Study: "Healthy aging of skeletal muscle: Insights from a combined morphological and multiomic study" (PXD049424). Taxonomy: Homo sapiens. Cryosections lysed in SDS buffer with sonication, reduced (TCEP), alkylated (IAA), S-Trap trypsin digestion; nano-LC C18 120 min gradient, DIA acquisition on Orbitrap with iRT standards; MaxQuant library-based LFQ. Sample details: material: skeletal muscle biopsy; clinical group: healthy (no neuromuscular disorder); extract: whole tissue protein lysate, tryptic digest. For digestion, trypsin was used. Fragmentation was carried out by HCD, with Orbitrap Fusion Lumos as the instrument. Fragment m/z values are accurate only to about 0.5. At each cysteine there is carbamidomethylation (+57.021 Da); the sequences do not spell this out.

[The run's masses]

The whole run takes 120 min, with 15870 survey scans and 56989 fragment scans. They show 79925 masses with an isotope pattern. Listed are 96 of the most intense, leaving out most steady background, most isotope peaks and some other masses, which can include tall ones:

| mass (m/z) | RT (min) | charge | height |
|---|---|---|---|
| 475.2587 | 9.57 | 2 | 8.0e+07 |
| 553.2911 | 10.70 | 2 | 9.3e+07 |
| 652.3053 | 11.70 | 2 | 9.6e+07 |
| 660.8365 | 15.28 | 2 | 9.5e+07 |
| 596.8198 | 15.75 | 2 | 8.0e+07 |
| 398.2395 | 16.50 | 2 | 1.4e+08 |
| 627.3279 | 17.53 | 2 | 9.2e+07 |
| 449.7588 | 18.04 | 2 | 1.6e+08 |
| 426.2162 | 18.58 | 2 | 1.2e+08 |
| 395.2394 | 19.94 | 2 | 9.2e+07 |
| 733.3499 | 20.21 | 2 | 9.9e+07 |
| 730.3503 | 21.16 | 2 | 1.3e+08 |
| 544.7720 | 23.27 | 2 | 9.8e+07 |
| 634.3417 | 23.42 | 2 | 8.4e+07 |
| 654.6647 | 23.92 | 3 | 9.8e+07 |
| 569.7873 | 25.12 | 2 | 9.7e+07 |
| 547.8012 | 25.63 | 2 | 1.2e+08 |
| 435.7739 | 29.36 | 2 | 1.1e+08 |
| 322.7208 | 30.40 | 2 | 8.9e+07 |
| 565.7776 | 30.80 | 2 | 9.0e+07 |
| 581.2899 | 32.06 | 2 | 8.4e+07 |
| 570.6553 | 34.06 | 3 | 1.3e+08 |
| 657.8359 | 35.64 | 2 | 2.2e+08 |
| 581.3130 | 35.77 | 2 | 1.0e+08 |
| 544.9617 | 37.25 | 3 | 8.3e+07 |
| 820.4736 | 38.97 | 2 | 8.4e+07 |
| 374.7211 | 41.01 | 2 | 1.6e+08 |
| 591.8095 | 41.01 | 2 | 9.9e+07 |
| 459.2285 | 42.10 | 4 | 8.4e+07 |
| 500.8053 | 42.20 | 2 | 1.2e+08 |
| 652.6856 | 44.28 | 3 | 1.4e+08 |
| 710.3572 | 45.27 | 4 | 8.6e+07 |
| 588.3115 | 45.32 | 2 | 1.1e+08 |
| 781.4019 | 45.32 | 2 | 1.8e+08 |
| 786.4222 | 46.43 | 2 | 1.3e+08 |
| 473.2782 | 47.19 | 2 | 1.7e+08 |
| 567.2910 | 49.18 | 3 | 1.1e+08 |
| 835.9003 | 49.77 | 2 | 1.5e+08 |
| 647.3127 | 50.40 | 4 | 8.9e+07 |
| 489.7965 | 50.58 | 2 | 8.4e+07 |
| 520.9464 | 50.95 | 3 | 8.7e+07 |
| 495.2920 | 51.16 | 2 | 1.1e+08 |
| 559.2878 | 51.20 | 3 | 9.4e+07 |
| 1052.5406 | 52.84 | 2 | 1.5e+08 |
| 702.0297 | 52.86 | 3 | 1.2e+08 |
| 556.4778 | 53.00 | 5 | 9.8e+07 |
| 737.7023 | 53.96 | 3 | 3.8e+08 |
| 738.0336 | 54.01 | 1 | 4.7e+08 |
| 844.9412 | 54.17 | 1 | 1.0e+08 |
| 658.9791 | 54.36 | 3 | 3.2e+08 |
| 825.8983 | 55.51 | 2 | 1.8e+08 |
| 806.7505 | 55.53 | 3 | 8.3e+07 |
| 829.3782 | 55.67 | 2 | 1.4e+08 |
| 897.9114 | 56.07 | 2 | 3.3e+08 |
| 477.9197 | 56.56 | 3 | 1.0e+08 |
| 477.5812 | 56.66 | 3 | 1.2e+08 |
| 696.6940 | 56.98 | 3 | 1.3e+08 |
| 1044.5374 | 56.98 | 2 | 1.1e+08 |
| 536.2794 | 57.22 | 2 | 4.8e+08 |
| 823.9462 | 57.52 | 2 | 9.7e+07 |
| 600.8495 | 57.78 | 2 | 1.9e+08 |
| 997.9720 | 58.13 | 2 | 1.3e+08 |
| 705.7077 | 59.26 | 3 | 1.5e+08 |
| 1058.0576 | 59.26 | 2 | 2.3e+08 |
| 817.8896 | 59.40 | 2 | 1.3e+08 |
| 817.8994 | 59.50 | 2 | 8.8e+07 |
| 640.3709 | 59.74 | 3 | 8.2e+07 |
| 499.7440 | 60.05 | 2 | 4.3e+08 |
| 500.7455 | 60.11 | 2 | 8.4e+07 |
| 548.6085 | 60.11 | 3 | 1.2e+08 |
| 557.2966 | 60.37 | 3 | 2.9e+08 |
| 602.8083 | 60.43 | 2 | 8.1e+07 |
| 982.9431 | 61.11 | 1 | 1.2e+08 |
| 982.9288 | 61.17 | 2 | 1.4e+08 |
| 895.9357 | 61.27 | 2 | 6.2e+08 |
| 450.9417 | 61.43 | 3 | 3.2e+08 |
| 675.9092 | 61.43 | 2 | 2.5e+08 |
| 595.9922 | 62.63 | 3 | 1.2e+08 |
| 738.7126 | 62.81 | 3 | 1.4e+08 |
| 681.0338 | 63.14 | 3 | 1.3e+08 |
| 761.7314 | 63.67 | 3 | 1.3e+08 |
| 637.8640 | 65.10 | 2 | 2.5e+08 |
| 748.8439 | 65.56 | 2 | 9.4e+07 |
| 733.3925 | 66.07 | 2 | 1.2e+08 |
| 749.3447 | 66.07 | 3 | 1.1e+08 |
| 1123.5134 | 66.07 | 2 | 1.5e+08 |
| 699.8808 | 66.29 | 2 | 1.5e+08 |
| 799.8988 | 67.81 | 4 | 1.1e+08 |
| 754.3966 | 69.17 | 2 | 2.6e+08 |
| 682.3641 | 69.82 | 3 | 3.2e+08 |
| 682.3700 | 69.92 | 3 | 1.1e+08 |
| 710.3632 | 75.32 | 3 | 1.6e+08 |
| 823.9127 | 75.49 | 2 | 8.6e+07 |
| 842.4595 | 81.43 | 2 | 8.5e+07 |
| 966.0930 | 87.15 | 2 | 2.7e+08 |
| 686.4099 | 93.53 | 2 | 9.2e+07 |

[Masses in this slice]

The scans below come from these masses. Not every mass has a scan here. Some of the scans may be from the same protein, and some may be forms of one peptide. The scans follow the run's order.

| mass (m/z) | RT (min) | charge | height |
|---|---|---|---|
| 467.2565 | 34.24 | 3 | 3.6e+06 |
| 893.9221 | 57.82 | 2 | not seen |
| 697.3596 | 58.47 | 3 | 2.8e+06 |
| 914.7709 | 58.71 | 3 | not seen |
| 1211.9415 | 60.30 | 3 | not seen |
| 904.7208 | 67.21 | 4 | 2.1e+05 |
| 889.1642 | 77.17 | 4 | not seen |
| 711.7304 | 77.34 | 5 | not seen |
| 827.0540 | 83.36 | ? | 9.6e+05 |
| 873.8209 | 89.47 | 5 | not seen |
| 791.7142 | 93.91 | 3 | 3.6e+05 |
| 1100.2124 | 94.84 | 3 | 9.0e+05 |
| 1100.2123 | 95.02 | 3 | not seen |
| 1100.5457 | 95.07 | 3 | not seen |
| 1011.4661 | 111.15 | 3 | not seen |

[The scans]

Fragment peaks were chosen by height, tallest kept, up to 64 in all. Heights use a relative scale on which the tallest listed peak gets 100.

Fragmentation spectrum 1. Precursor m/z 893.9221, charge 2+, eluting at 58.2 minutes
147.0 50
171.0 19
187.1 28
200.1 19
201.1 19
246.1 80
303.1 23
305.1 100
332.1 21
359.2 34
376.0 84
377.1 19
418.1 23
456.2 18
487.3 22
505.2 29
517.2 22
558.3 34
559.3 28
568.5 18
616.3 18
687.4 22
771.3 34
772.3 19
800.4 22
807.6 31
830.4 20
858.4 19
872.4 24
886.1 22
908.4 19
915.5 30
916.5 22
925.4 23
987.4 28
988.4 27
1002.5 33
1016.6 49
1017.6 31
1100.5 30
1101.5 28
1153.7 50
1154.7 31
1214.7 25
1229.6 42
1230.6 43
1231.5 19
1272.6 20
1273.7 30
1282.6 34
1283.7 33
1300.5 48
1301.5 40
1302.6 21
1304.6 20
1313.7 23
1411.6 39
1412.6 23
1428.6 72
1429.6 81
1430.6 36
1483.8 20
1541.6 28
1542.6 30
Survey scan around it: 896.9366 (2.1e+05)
Top hit: [Acetyl]-MMAEEHTDLEAQIVK [almost certain, 99%]
Protein: Caveolin-3 (CAV3, P56539)
Assigned peaks:
ion	m/z
y1	147.0
y2	246.1
b2	305.1
y3	359.2
b3	376.0
b3 isotope	377.1
y4	487.3
b4	505.2
y5	558.3
b5-H2O	616.3
y6	687.4
b6	771.3
b6 isotope	772.3
y7	800.4
y14 2+	807.6
b7	872.4
y8	915.5
y8 isotope	916.5
b8	987.4
y9	1016.6
y9 isotope	1017.6
b9	1100.5
y10	1153.7
y10 isotope	1154.7
b10	1229.6
y11	1282.6
y11 isotope	1283.7
b11	1300.5
b11 isotope	1301.5
y12	1411.6
y12 isotope	1412.6
b12	1428.6
b13	1541.6
b13 isotope	1542.6

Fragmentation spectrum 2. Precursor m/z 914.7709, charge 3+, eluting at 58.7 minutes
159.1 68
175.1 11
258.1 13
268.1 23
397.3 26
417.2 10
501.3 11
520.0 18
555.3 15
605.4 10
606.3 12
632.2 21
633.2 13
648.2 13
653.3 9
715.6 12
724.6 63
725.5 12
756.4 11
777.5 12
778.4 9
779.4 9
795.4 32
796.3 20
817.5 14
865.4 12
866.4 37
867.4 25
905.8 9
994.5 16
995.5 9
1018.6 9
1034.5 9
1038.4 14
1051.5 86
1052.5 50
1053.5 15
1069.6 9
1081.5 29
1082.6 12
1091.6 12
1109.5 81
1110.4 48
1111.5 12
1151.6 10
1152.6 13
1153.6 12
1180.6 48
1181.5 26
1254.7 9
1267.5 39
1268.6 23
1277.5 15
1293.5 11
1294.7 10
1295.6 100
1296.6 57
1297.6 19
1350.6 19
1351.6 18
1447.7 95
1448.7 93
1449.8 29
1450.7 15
Top hit: EDERPEGPGAAWPGLEGQAYSQLER [highly likely, 90%]
Protein: Transforming acidic coiled-coil-containing protein 2 (TACC2, O95359)
Assigned peaks:
ion	m/z
imm(W)	159.1
y1	175.1
y3	417.2
b10 2+	520.0
b11 2+	555.3
y5	632.2
b12 2+	648.2
y13 2+	724.6
b6	756.4
y6	795.4
y14 2+	817.5
y7	866.4
y7 isotope	867.4
y8	994.5
y8 isotope	995.5
y9-NH3	1034.5
b10	1038.4
y9	1051.5
y9 isotope	1052.5
a11	1081.5
b11	1109.5
b11 isotope	1110.4
y10	1180.6
y10 isotope	1181.5
b12-H2O	1277.5
y11	1293.5
y11 isotope	1294.7
b12	1295.6
b12 isotope	1296.6
y12	1350.6
y12 isotope	1351.6
y13	1447.7
y13 isotope	1448.7

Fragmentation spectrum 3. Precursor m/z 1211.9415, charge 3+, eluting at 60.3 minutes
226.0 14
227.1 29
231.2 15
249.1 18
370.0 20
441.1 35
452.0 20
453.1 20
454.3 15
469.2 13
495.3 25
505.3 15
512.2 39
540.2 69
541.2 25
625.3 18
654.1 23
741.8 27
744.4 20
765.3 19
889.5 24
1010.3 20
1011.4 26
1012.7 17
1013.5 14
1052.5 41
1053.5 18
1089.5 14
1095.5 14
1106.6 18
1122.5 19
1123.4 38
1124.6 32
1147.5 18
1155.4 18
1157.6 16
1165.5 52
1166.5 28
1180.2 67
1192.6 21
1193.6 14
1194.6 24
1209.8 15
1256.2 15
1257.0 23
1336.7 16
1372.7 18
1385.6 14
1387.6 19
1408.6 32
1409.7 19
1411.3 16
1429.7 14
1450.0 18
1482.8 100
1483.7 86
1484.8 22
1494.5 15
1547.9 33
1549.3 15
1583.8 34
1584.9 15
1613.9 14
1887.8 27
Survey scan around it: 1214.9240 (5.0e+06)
Top hit: APSANVPQSSAISPTPEISSETPGYIYSSNFHAVK [highly likely, 90%]
Protein: Sorbin and SH3 domain-containing protein 1 (SORBS1, Q9BX66)
Assigned peaks:
ion	m/z
b5	441.1
a6	512.2
b6	540.2
b6 isotope	541.2
y13 2+	741.8
b8	765.3
y8	889.5
b11	1010.3
y9	1052.5
y9 isotope	1053.5
a12	1095.5
b12-NH3	1106.6
b12	1123.4
b12 isotope	1124.6
y10-H2O	1147.5
y10	1165.5
y10 isotope	1166.5
b13-H2O	1192.6
b13-H2O isotope	1193.6
y23 2+	1256.2
y12	1385.6
b15	1408.6
b15 isotope	1409.7
y13	1482.8
y13 isotope	1483.7
y29 2+	1547.9
y14	1583.8
y14 isotope	1584.9

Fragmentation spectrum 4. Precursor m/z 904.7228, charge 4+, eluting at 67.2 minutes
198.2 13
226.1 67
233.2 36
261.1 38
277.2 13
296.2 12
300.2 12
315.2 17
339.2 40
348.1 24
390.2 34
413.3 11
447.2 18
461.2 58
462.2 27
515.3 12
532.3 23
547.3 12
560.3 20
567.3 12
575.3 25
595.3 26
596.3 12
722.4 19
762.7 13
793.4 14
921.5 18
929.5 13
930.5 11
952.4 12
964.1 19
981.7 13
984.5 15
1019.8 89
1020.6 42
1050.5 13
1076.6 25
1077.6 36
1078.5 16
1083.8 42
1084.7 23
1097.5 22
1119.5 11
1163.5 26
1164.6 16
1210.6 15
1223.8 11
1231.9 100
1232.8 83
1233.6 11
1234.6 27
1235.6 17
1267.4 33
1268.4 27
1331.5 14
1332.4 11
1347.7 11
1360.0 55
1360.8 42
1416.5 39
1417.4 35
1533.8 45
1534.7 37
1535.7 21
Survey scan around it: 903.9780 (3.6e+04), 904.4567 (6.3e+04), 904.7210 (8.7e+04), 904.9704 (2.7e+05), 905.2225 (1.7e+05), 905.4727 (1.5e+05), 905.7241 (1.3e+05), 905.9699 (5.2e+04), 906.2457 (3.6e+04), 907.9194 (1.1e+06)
Top hit: LFEAVPQLGGAAPQAPAAHQKPEASVEQAFGELTR [almost certain, 99%]
Protein: Xin actin-binding repeat-containing protein 1 (XIRP1, Q702N8)
Assigned peaks:
ion	m/z
a2	233.2
b2	261.1
b3	390.2
b4	461.2
a5	532.3
b5	560.3
y5	575.3
y6	722.4
y7	793.4
y8	921.5
y17 2+	964.1
y30 3+	1019.8
y9	1050.5
b32 3+ or y32 3+	1076.6
y20 2+	1083.8
y33 3+ or y21 2+	1119.5
y23 2+	1231.9
b13-NH3 or b25 2+	1234.6
y24 2+	1267.4
y26 2+	1331.5
y27 2+	1360.0
y28 2+	1416.5
y14	1533.8
y14 isotope	1534.7

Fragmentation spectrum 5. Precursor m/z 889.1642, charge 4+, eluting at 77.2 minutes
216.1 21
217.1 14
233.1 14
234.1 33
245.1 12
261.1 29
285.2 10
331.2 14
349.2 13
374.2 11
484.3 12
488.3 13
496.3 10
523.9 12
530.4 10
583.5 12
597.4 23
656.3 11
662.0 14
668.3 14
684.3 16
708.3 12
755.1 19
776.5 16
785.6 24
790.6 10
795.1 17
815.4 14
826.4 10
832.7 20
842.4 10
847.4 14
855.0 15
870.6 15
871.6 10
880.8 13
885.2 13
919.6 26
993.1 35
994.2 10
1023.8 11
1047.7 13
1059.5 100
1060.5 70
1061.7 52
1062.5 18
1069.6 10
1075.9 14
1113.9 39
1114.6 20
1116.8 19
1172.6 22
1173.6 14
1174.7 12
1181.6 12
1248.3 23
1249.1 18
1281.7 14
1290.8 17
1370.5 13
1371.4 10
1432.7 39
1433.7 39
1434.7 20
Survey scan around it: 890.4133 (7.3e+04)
Top hit: SKDSEHYKAFEDAAEEFHPYIPFFATFDSK [almost certain, 99%]
Protein: Calsequestrin-1 (CASQ1, P31415)
Assigned peaks:
ion	m/z
b2	216.1
y2	234.1
b3	331.2
y3	349.2
b8 2+	488.3
y4	496.3
b9 2+	523.9
y9 2+	530.4
b10 2+ or y5	597.4
b11 2+	662.0
y6	668.3
b6	684.3
y13 2+	785.6
b14 2+	790.6
y7	815.4
b21 3+	832.7
b7	847.4
b15 2+	855.0
b16 2+	919.6
b17 2+	993.1
y17 2+	1023.8
y9	1059.5
y9 isotope	1060.5
y28 3+	1113.9
y19 2+	1116.8
y10	1172.6
y10 isotope	1173.6
b21 2+	1248.3
y12	1432.7
y12 isotope	1433.7

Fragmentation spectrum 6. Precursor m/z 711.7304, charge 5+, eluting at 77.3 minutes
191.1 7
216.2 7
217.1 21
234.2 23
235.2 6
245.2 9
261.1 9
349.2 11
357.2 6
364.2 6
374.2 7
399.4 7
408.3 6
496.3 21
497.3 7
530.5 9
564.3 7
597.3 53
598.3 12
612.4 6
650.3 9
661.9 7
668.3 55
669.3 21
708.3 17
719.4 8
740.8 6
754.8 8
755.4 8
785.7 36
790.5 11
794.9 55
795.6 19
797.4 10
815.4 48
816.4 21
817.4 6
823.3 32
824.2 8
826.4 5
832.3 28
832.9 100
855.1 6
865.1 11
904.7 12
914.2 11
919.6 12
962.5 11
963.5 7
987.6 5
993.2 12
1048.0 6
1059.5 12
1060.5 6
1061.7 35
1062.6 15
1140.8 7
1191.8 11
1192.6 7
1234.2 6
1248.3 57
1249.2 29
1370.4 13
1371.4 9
Top hit: SKDSEHYKAFEDAAEEFHPYIPFFATFDSK selected as M+1 [almost certain, 99%]
Protein: Calsequestrin-1 (CASQ1, P31415)
Assigned peaks:
ion	m/z
y2-NH3	217.1
y2	234.2
y3	349.2
y7 2+	408.3
y4	496.3
y4 isotope	497.3
y9 2+	530.5
y5	597.3
y5 isotope	598.3
y6-H2O	650.3
b11 2+	661.9
y6	668.3
y6 isotope	669.3
b12 2+	719.4
b13 2+	754.8
y13 2+	785.7
b14 2+	790.5
b20 3+	794.9
y7-H2O	797.4
y7	815.4
y7 isotope	816.4
b22 3+	865.1
b16 2+	919.6
y8	962.5
y8 isotope	963.5
b17 2+	993.2
y9	1059.5
y9 isotope	1060.5
b18 2+	1061.7
b20 2+	1191.8
b21 2+	1248.3
b23 2+	1370.4

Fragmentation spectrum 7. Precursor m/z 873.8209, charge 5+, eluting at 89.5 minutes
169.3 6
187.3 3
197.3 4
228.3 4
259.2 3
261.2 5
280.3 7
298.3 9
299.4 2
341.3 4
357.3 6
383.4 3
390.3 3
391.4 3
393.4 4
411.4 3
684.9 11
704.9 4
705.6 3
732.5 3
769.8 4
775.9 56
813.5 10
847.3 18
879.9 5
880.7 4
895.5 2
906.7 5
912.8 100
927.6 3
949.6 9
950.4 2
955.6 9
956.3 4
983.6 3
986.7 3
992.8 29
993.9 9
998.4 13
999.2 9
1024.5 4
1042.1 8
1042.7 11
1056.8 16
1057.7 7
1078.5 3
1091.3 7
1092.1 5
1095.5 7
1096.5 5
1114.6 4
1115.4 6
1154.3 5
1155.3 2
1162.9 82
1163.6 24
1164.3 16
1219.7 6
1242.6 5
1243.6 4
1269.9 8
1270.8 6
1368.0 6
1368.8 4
Top hit: LNEIDFYEAFMEEPVTIPDKPNSEEEIVNFVEEHRR [highly likely, 90%]
Protein: Calsequestrin-1 (CASQ1, P31415)
Assigned peaks:
ion	m/z
b2	228.3
b3	357.3
b6	732.5
y20 3+	813.5
b7	895.5
y24-H2O 3+ or y24-NH3 3+	949.6
y7-NH3 or y24 3+	955.6
y16 2+ or y25-NH3 3+	992.8
y25 3+	998.4
b8	1024.5
y17 2+	1056.8
b9-NH3	1078.5
b9	1095.5
b9 isotope	1096.5
y19 2+	1162.9
b10	1242.6
b10 isotope	1243.6
y21 2+	1269.9
y23 2+	1368.0

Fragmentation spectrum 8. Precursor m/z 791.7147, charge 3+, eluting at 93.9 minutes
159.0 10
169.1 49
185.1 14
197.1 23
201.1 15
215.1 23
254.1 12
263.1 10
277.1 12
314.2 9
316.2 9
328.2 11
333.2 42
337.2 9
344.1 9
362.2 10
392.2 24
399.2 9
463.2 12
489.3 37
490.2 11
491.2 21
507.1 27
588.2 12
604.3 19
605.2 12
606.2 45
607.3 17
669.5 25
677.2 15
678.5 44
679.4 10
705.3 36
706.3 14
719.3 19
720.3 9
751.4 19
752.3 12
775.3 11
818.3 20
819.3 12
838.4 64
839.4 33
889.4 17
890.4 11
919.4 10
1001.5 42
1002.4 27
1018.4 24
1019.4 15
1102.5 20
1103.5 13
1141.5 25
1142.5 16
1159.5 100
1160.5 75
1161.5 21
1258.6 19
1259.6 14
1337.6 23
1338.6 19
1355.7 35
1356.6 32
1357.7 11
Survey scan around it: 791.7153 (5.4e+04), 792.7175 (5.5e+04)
Top hit: VDFEDVIAEPVGTYSFDGVWK [almost certain, 99%]
Protein: Caveolin-3 (CAV3, P56539)
Assigned peaks:
ion	m/z
imm(W)	159.0
b2-H2O	197.1
b2	215.1
y2-NH3	316.2
y2	333.2
b3-H2O	344.1
b3	362.2
a4	463.2
y4	489.3
y4 isotope	490.2
b4	491.2
b5-H2O	588.2
y5	604.3
b5	606.2
b5 isotope	607.3
y12-H2O 2+	669.5
y12 2+	678.5
b6	705.3
b6 isotope	706.3
y6	751.4
b7	818.3
b7 isotope	819.3
y7	838.4
y7 isotope	839.4
b8	889.4
b8 isotope	890.4
y8	1001.5
y8 isotope	1002.4
b9	1018.4
b9 isotope	1019.4
y9	1102.5
y9 isotope	1103.5
y10-H2O	1141.5
y10-H2O isotope	1142.5
y10	1159.5
y10 isotope	1160.5
y11	1258.6
y11 isotope	1259.6
y12-H2O	1337.6
y12-H2O isotope	1338.6
y12	1355.7
y12 isotope	1356.6

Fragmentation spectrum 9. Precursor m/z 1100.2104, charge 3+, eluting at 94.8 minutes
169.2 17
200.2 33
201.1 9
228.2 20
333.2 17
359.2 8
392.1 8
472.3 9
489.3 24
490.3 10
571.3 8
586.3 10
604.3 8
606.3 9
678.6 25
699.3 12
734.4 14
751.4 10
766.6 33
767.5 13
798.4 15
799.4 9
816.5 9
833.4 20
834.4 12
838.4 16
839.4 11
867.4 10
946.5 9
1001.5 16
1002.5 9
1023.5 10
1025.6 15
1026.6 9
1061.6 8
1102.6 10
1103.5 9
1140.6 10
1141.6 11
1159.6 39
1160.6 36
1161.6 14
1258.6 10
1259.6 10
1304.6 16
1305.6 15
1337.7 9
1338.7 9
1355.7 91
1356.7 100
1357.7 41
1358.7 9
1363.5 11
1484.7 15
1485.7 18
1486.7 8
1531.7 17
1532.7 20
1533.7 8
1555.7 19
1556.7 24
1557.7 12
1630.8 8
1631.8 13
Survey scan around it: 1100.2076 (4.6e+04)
Relative to scan 8, this peptide measures about 925.49 Da heavier. Recurring here: that scan's y6, y7, y8, y9, y10, y11, y12 and y12 2+. Moved by the same mass: that scan's b2 to 1140.6 (b10 here), b5 to 1531.7 (b13 here), b6 to 1630.8 (b14 here).
Top hit: NINEDIVKVDFEDVIAEPVGTYSFDGVWK [almost certain, 99%]
Protein: Caveolin-3 (CAV3, P56539)
Assigned peaks:
ion	m/z
a2	200.2
b2	228.2
y2	333.2
y4-NH3	472.3
y4	489.3
y4 isotope	490.3
b5	586.3
y5	604.3
y12 2+	678.6
b6	699.3
y6-NH3	734.4
y6	751.4
b13 2+	766.6
b7	798.4
b7 isotope	799.4
y7	838.4
y7 isotope	839.4
y8	1001.5
y8 isotope	1002.5
b9	1025.6
b9 isotope	1026.6
b19-H2O 2+	1061.6
y9	1102.6
y9 isotope	1103.5
b10	1140.6
y10-H2O	1141.6
y10	1159.6
y10 isotope	1160.6
y11	1258.6
y11 isotope	1259.6
y12-H2O	1337.7
y12	1355.7
y24 2+	1356.7
y13	1484.7
y13 isotope	1485.7
b13	1531.7
b13 isotope	1532.7
y14	1555.7
b14	1630.8

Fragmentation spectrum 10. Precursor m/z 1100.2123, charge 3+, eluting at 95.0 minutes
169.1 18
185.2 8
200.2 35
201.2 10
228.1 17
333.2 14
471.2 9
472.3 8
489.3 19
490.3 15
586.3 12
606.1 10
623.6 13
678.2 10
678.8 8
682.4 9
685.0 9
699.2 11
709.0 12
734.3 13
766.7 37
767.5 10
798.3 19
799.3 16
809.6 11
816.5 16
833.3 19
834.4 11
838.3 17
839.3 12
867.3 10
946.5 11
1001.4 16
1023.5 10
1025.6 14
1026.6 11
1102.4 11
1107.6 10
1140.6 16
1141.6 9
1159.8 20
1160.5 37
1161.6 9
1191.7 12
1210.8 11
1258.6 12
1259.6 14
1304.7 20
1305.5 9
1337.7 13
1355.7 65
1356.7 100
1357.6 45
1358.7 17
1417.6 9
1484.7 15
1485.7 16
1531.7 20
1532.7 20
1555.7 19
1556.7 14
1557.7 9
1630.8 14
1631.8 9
The same precursor as scan 9 and at about the same time. The peaks in common include that scan's y4, y7, y8, y9, y11, y12, y13 and y14.
Top hit: NINEDIVKVDFEDVIAEPVGTYSFDGVWK [almost certain, 99%]
Protein: Caveolin-3 (CAV3, P56539)
Assigned peaks:
ion	m/z
a2	200.2
b2	228.1
y2	333.2
b4	471.2
y4	489.3
b5 or y5-H2O	586.3
b6-NH3	682.4
b6	699.2
b12 2+	709.0
b13 2+	766.7
b7	798.3
y7	838.3
y8	1001.4
b9	1025.6
b9 isotope	1026.6
y9	1102.4
b10	1140.6
b10 isotope	1141.6
y11	1258.6
a11	1259.6
y12-H2O	1337.7
y12	1355.7
y13	1484.7
y13 isotope	1485.7
b13	1531.7
b13 isotope	1532.7
y14	1555.7
y14 isotope	1556.7
b14	1630.8
b14 isotope	1631.8

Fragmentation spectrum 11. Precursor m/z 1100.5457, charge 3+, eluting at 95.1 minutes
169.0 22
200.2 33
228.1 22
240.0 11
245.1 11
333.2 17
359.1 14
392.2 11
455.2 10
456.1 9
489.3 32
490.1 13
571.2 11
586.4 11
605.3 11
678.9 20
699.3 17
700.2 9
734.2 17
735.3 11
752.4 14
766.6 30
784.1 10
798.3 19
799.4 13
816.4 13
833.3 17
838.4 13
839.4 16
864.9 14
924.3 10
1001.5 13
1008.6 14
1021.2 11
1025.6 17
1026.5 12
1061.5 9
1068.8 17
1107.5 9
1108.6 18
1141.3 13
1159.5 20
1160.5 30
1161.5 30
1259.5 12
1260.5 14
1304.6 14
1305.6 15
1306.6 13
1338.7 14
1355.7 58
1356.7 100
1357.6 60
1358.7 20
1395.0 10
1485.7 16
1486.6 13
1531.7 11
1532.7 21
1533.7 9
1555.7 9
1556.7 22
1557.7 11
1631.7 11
Top hit: NIN[Deamidated]EDIVKVDFEDVIAEPVGTYSFDGVWK [about even, 50%]; or NINEDIVKVDFEDVIAEPVGTYSFDGVWK selected as M+1 [less likely, 5%]
Either deamidation, or the instrument picked a heavier isotope.
Protein: Caveolin-3 (CAV3, P56539), if the peptide is right
Assigned peaks (best match):
ion	m/z
a2	200.2
b2	228.1
y4 2+	245.1
y2	333.2
b4-NH3	455.2
y4	489.3
y4 isotope	490.1
b10 2+	571.2
y5-H2O	586.4
b14 2+	816.4
y7	838.4
y8	1001.5
b9-H2O	1008.6
b21-H2O 2+	1141.3
y10	1159.5
y12	1355.7
b13	1532.7
b13 isotope	1533.7
y14	1555.7
b14	1631.7

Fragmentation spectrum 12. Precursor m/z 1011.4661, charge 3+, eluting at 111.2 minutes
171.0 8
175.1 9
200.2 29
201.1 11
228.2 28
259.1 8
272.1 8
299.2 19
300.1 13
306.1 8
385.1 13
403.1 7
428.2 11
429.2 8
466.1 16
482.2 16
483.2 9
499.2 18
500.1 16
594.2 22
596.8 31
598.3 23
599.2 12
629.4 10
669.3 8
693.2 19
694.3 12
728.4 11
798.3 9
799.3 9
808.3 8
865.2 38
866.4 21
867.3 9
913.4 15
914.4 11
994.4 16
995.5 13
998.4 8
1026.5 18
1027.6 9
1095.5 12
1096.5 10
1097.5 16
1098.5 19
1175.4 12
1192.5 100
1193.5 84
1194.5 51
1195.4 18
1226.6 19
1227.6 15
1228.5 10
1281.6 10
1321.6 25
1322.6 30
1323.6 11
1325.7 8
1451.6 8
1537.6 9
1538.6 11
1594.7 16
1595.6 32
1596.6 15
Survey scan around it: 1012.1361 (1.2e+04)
Top hit: NLAEAVAEDLAEVLGSEEPTEGDVQCMR [almost certain, 99%]
Protein: Xin actin-binding repeat-containing protein 1 (XIRP1, Q702N8)
Assigned peaks:
ion	m/z
y1	175.1
a2	200.2
b2	228.2
b3	299.2
y2	306.1
b4	428.2
y3	466.1
b5-NH3	482.2
b5	499.2
y4	594.2
y10 2+	596.8
b6	598.3
b6 isotope	599.2
b7	669.3
y5	693.2
y6	808.3
y7	865.2
y7 isotope	866.4
b9	913.4
b9 isotope	914.4
y8	994.4
y8 isotope	995.5
a10	998.4
b10	1026.5
b10 isotope	1027.6
y9	1095.5
y9 isotope	1096.5
b11	1097.5
y10-NH3	1175.4
y10	1192.5
y10 isotope	1193.5
b12	1226.6
b12 isotope	1227.6
y11	1321.6
b13	1325.7
y27-NH3 2+	1451.6
y13	1537.6
y14	1594.7

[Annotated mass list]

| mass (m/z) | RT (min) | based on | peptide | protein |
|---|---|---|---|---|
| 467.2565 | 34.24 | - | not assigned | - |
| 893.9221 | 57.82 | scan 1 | [Acetyl]-MMAEEHTDLEAQIVK | CAV3 |
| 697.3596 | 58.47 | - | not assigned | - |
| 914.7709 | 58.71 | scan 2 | EDERPEGPGAAWPGLEGQAYSQLER | TACC2 |
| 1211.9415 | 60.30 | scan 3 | APSANVPQSSAISPTPEISSETPGYIYSSNFHAVK | SORBS1 |
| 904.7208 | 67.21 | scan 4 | LFEAVPQLGGAAPQAPAAHQKPEASVEQAFGELTR | XIRP1 |
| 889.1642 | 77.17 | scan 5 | SKDSEHYKAFEDAAEEFHPYIPFFATFDSK | CASQ1 |
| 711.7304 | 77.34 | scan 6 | SKDSEHYKAFEDAAEEFHPYIPFFATFDSK selected as M+1 | CASQ1 |
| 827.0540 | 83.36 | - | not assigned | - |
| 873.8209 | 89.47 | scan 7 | LNEIDFYEAFMEEPVTIPDKPNSEEEIVNFVEEHRR | CASQ1 |
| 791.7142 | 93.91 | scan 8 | VDFEDVIAEPVGTYSFDGVWK | CAV3 |
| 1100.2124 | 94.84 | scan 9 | NINEDIVKVDFEDVIAEPVGTYSFDGVWK | CAV3 |
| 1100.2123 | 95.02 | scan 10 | NINEDIVKVDFEDVIAEPVGTYSFDGVWK | CAV3 |
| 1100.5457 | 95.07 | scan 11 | NIN[Deamidated]EDIVKVDFEDVIAEPVGTYSFDGVWK (only a guess) | CAV3, if the peptide is right |
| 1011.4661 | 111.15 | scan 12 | NLAEAVAEDLAEVLGSEEPTEGDVQCMR | XIRP1 |

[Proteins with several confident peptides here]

- Scans 1, 8, 9 and 10: 3 peptides of Caveolin-3 (CAV3, P56539). These scans cover residues 1-15 and 31-59 of its 151 residues. Scan 11 may belong here too.
- Scans 4 and 12: 2 peptides of Xin actin-binding repeat-containing protein 1 (XIRP1, Q702N8). These scans cover residues 68-95 and 1497-1531 of its 1843 residues.
- Scans 5, 6 and 7: 2 peptides of Calsequestrin-1 (CASQ1, P31415). These scans cover residues 188-217 and 226-261 of its 396 residues.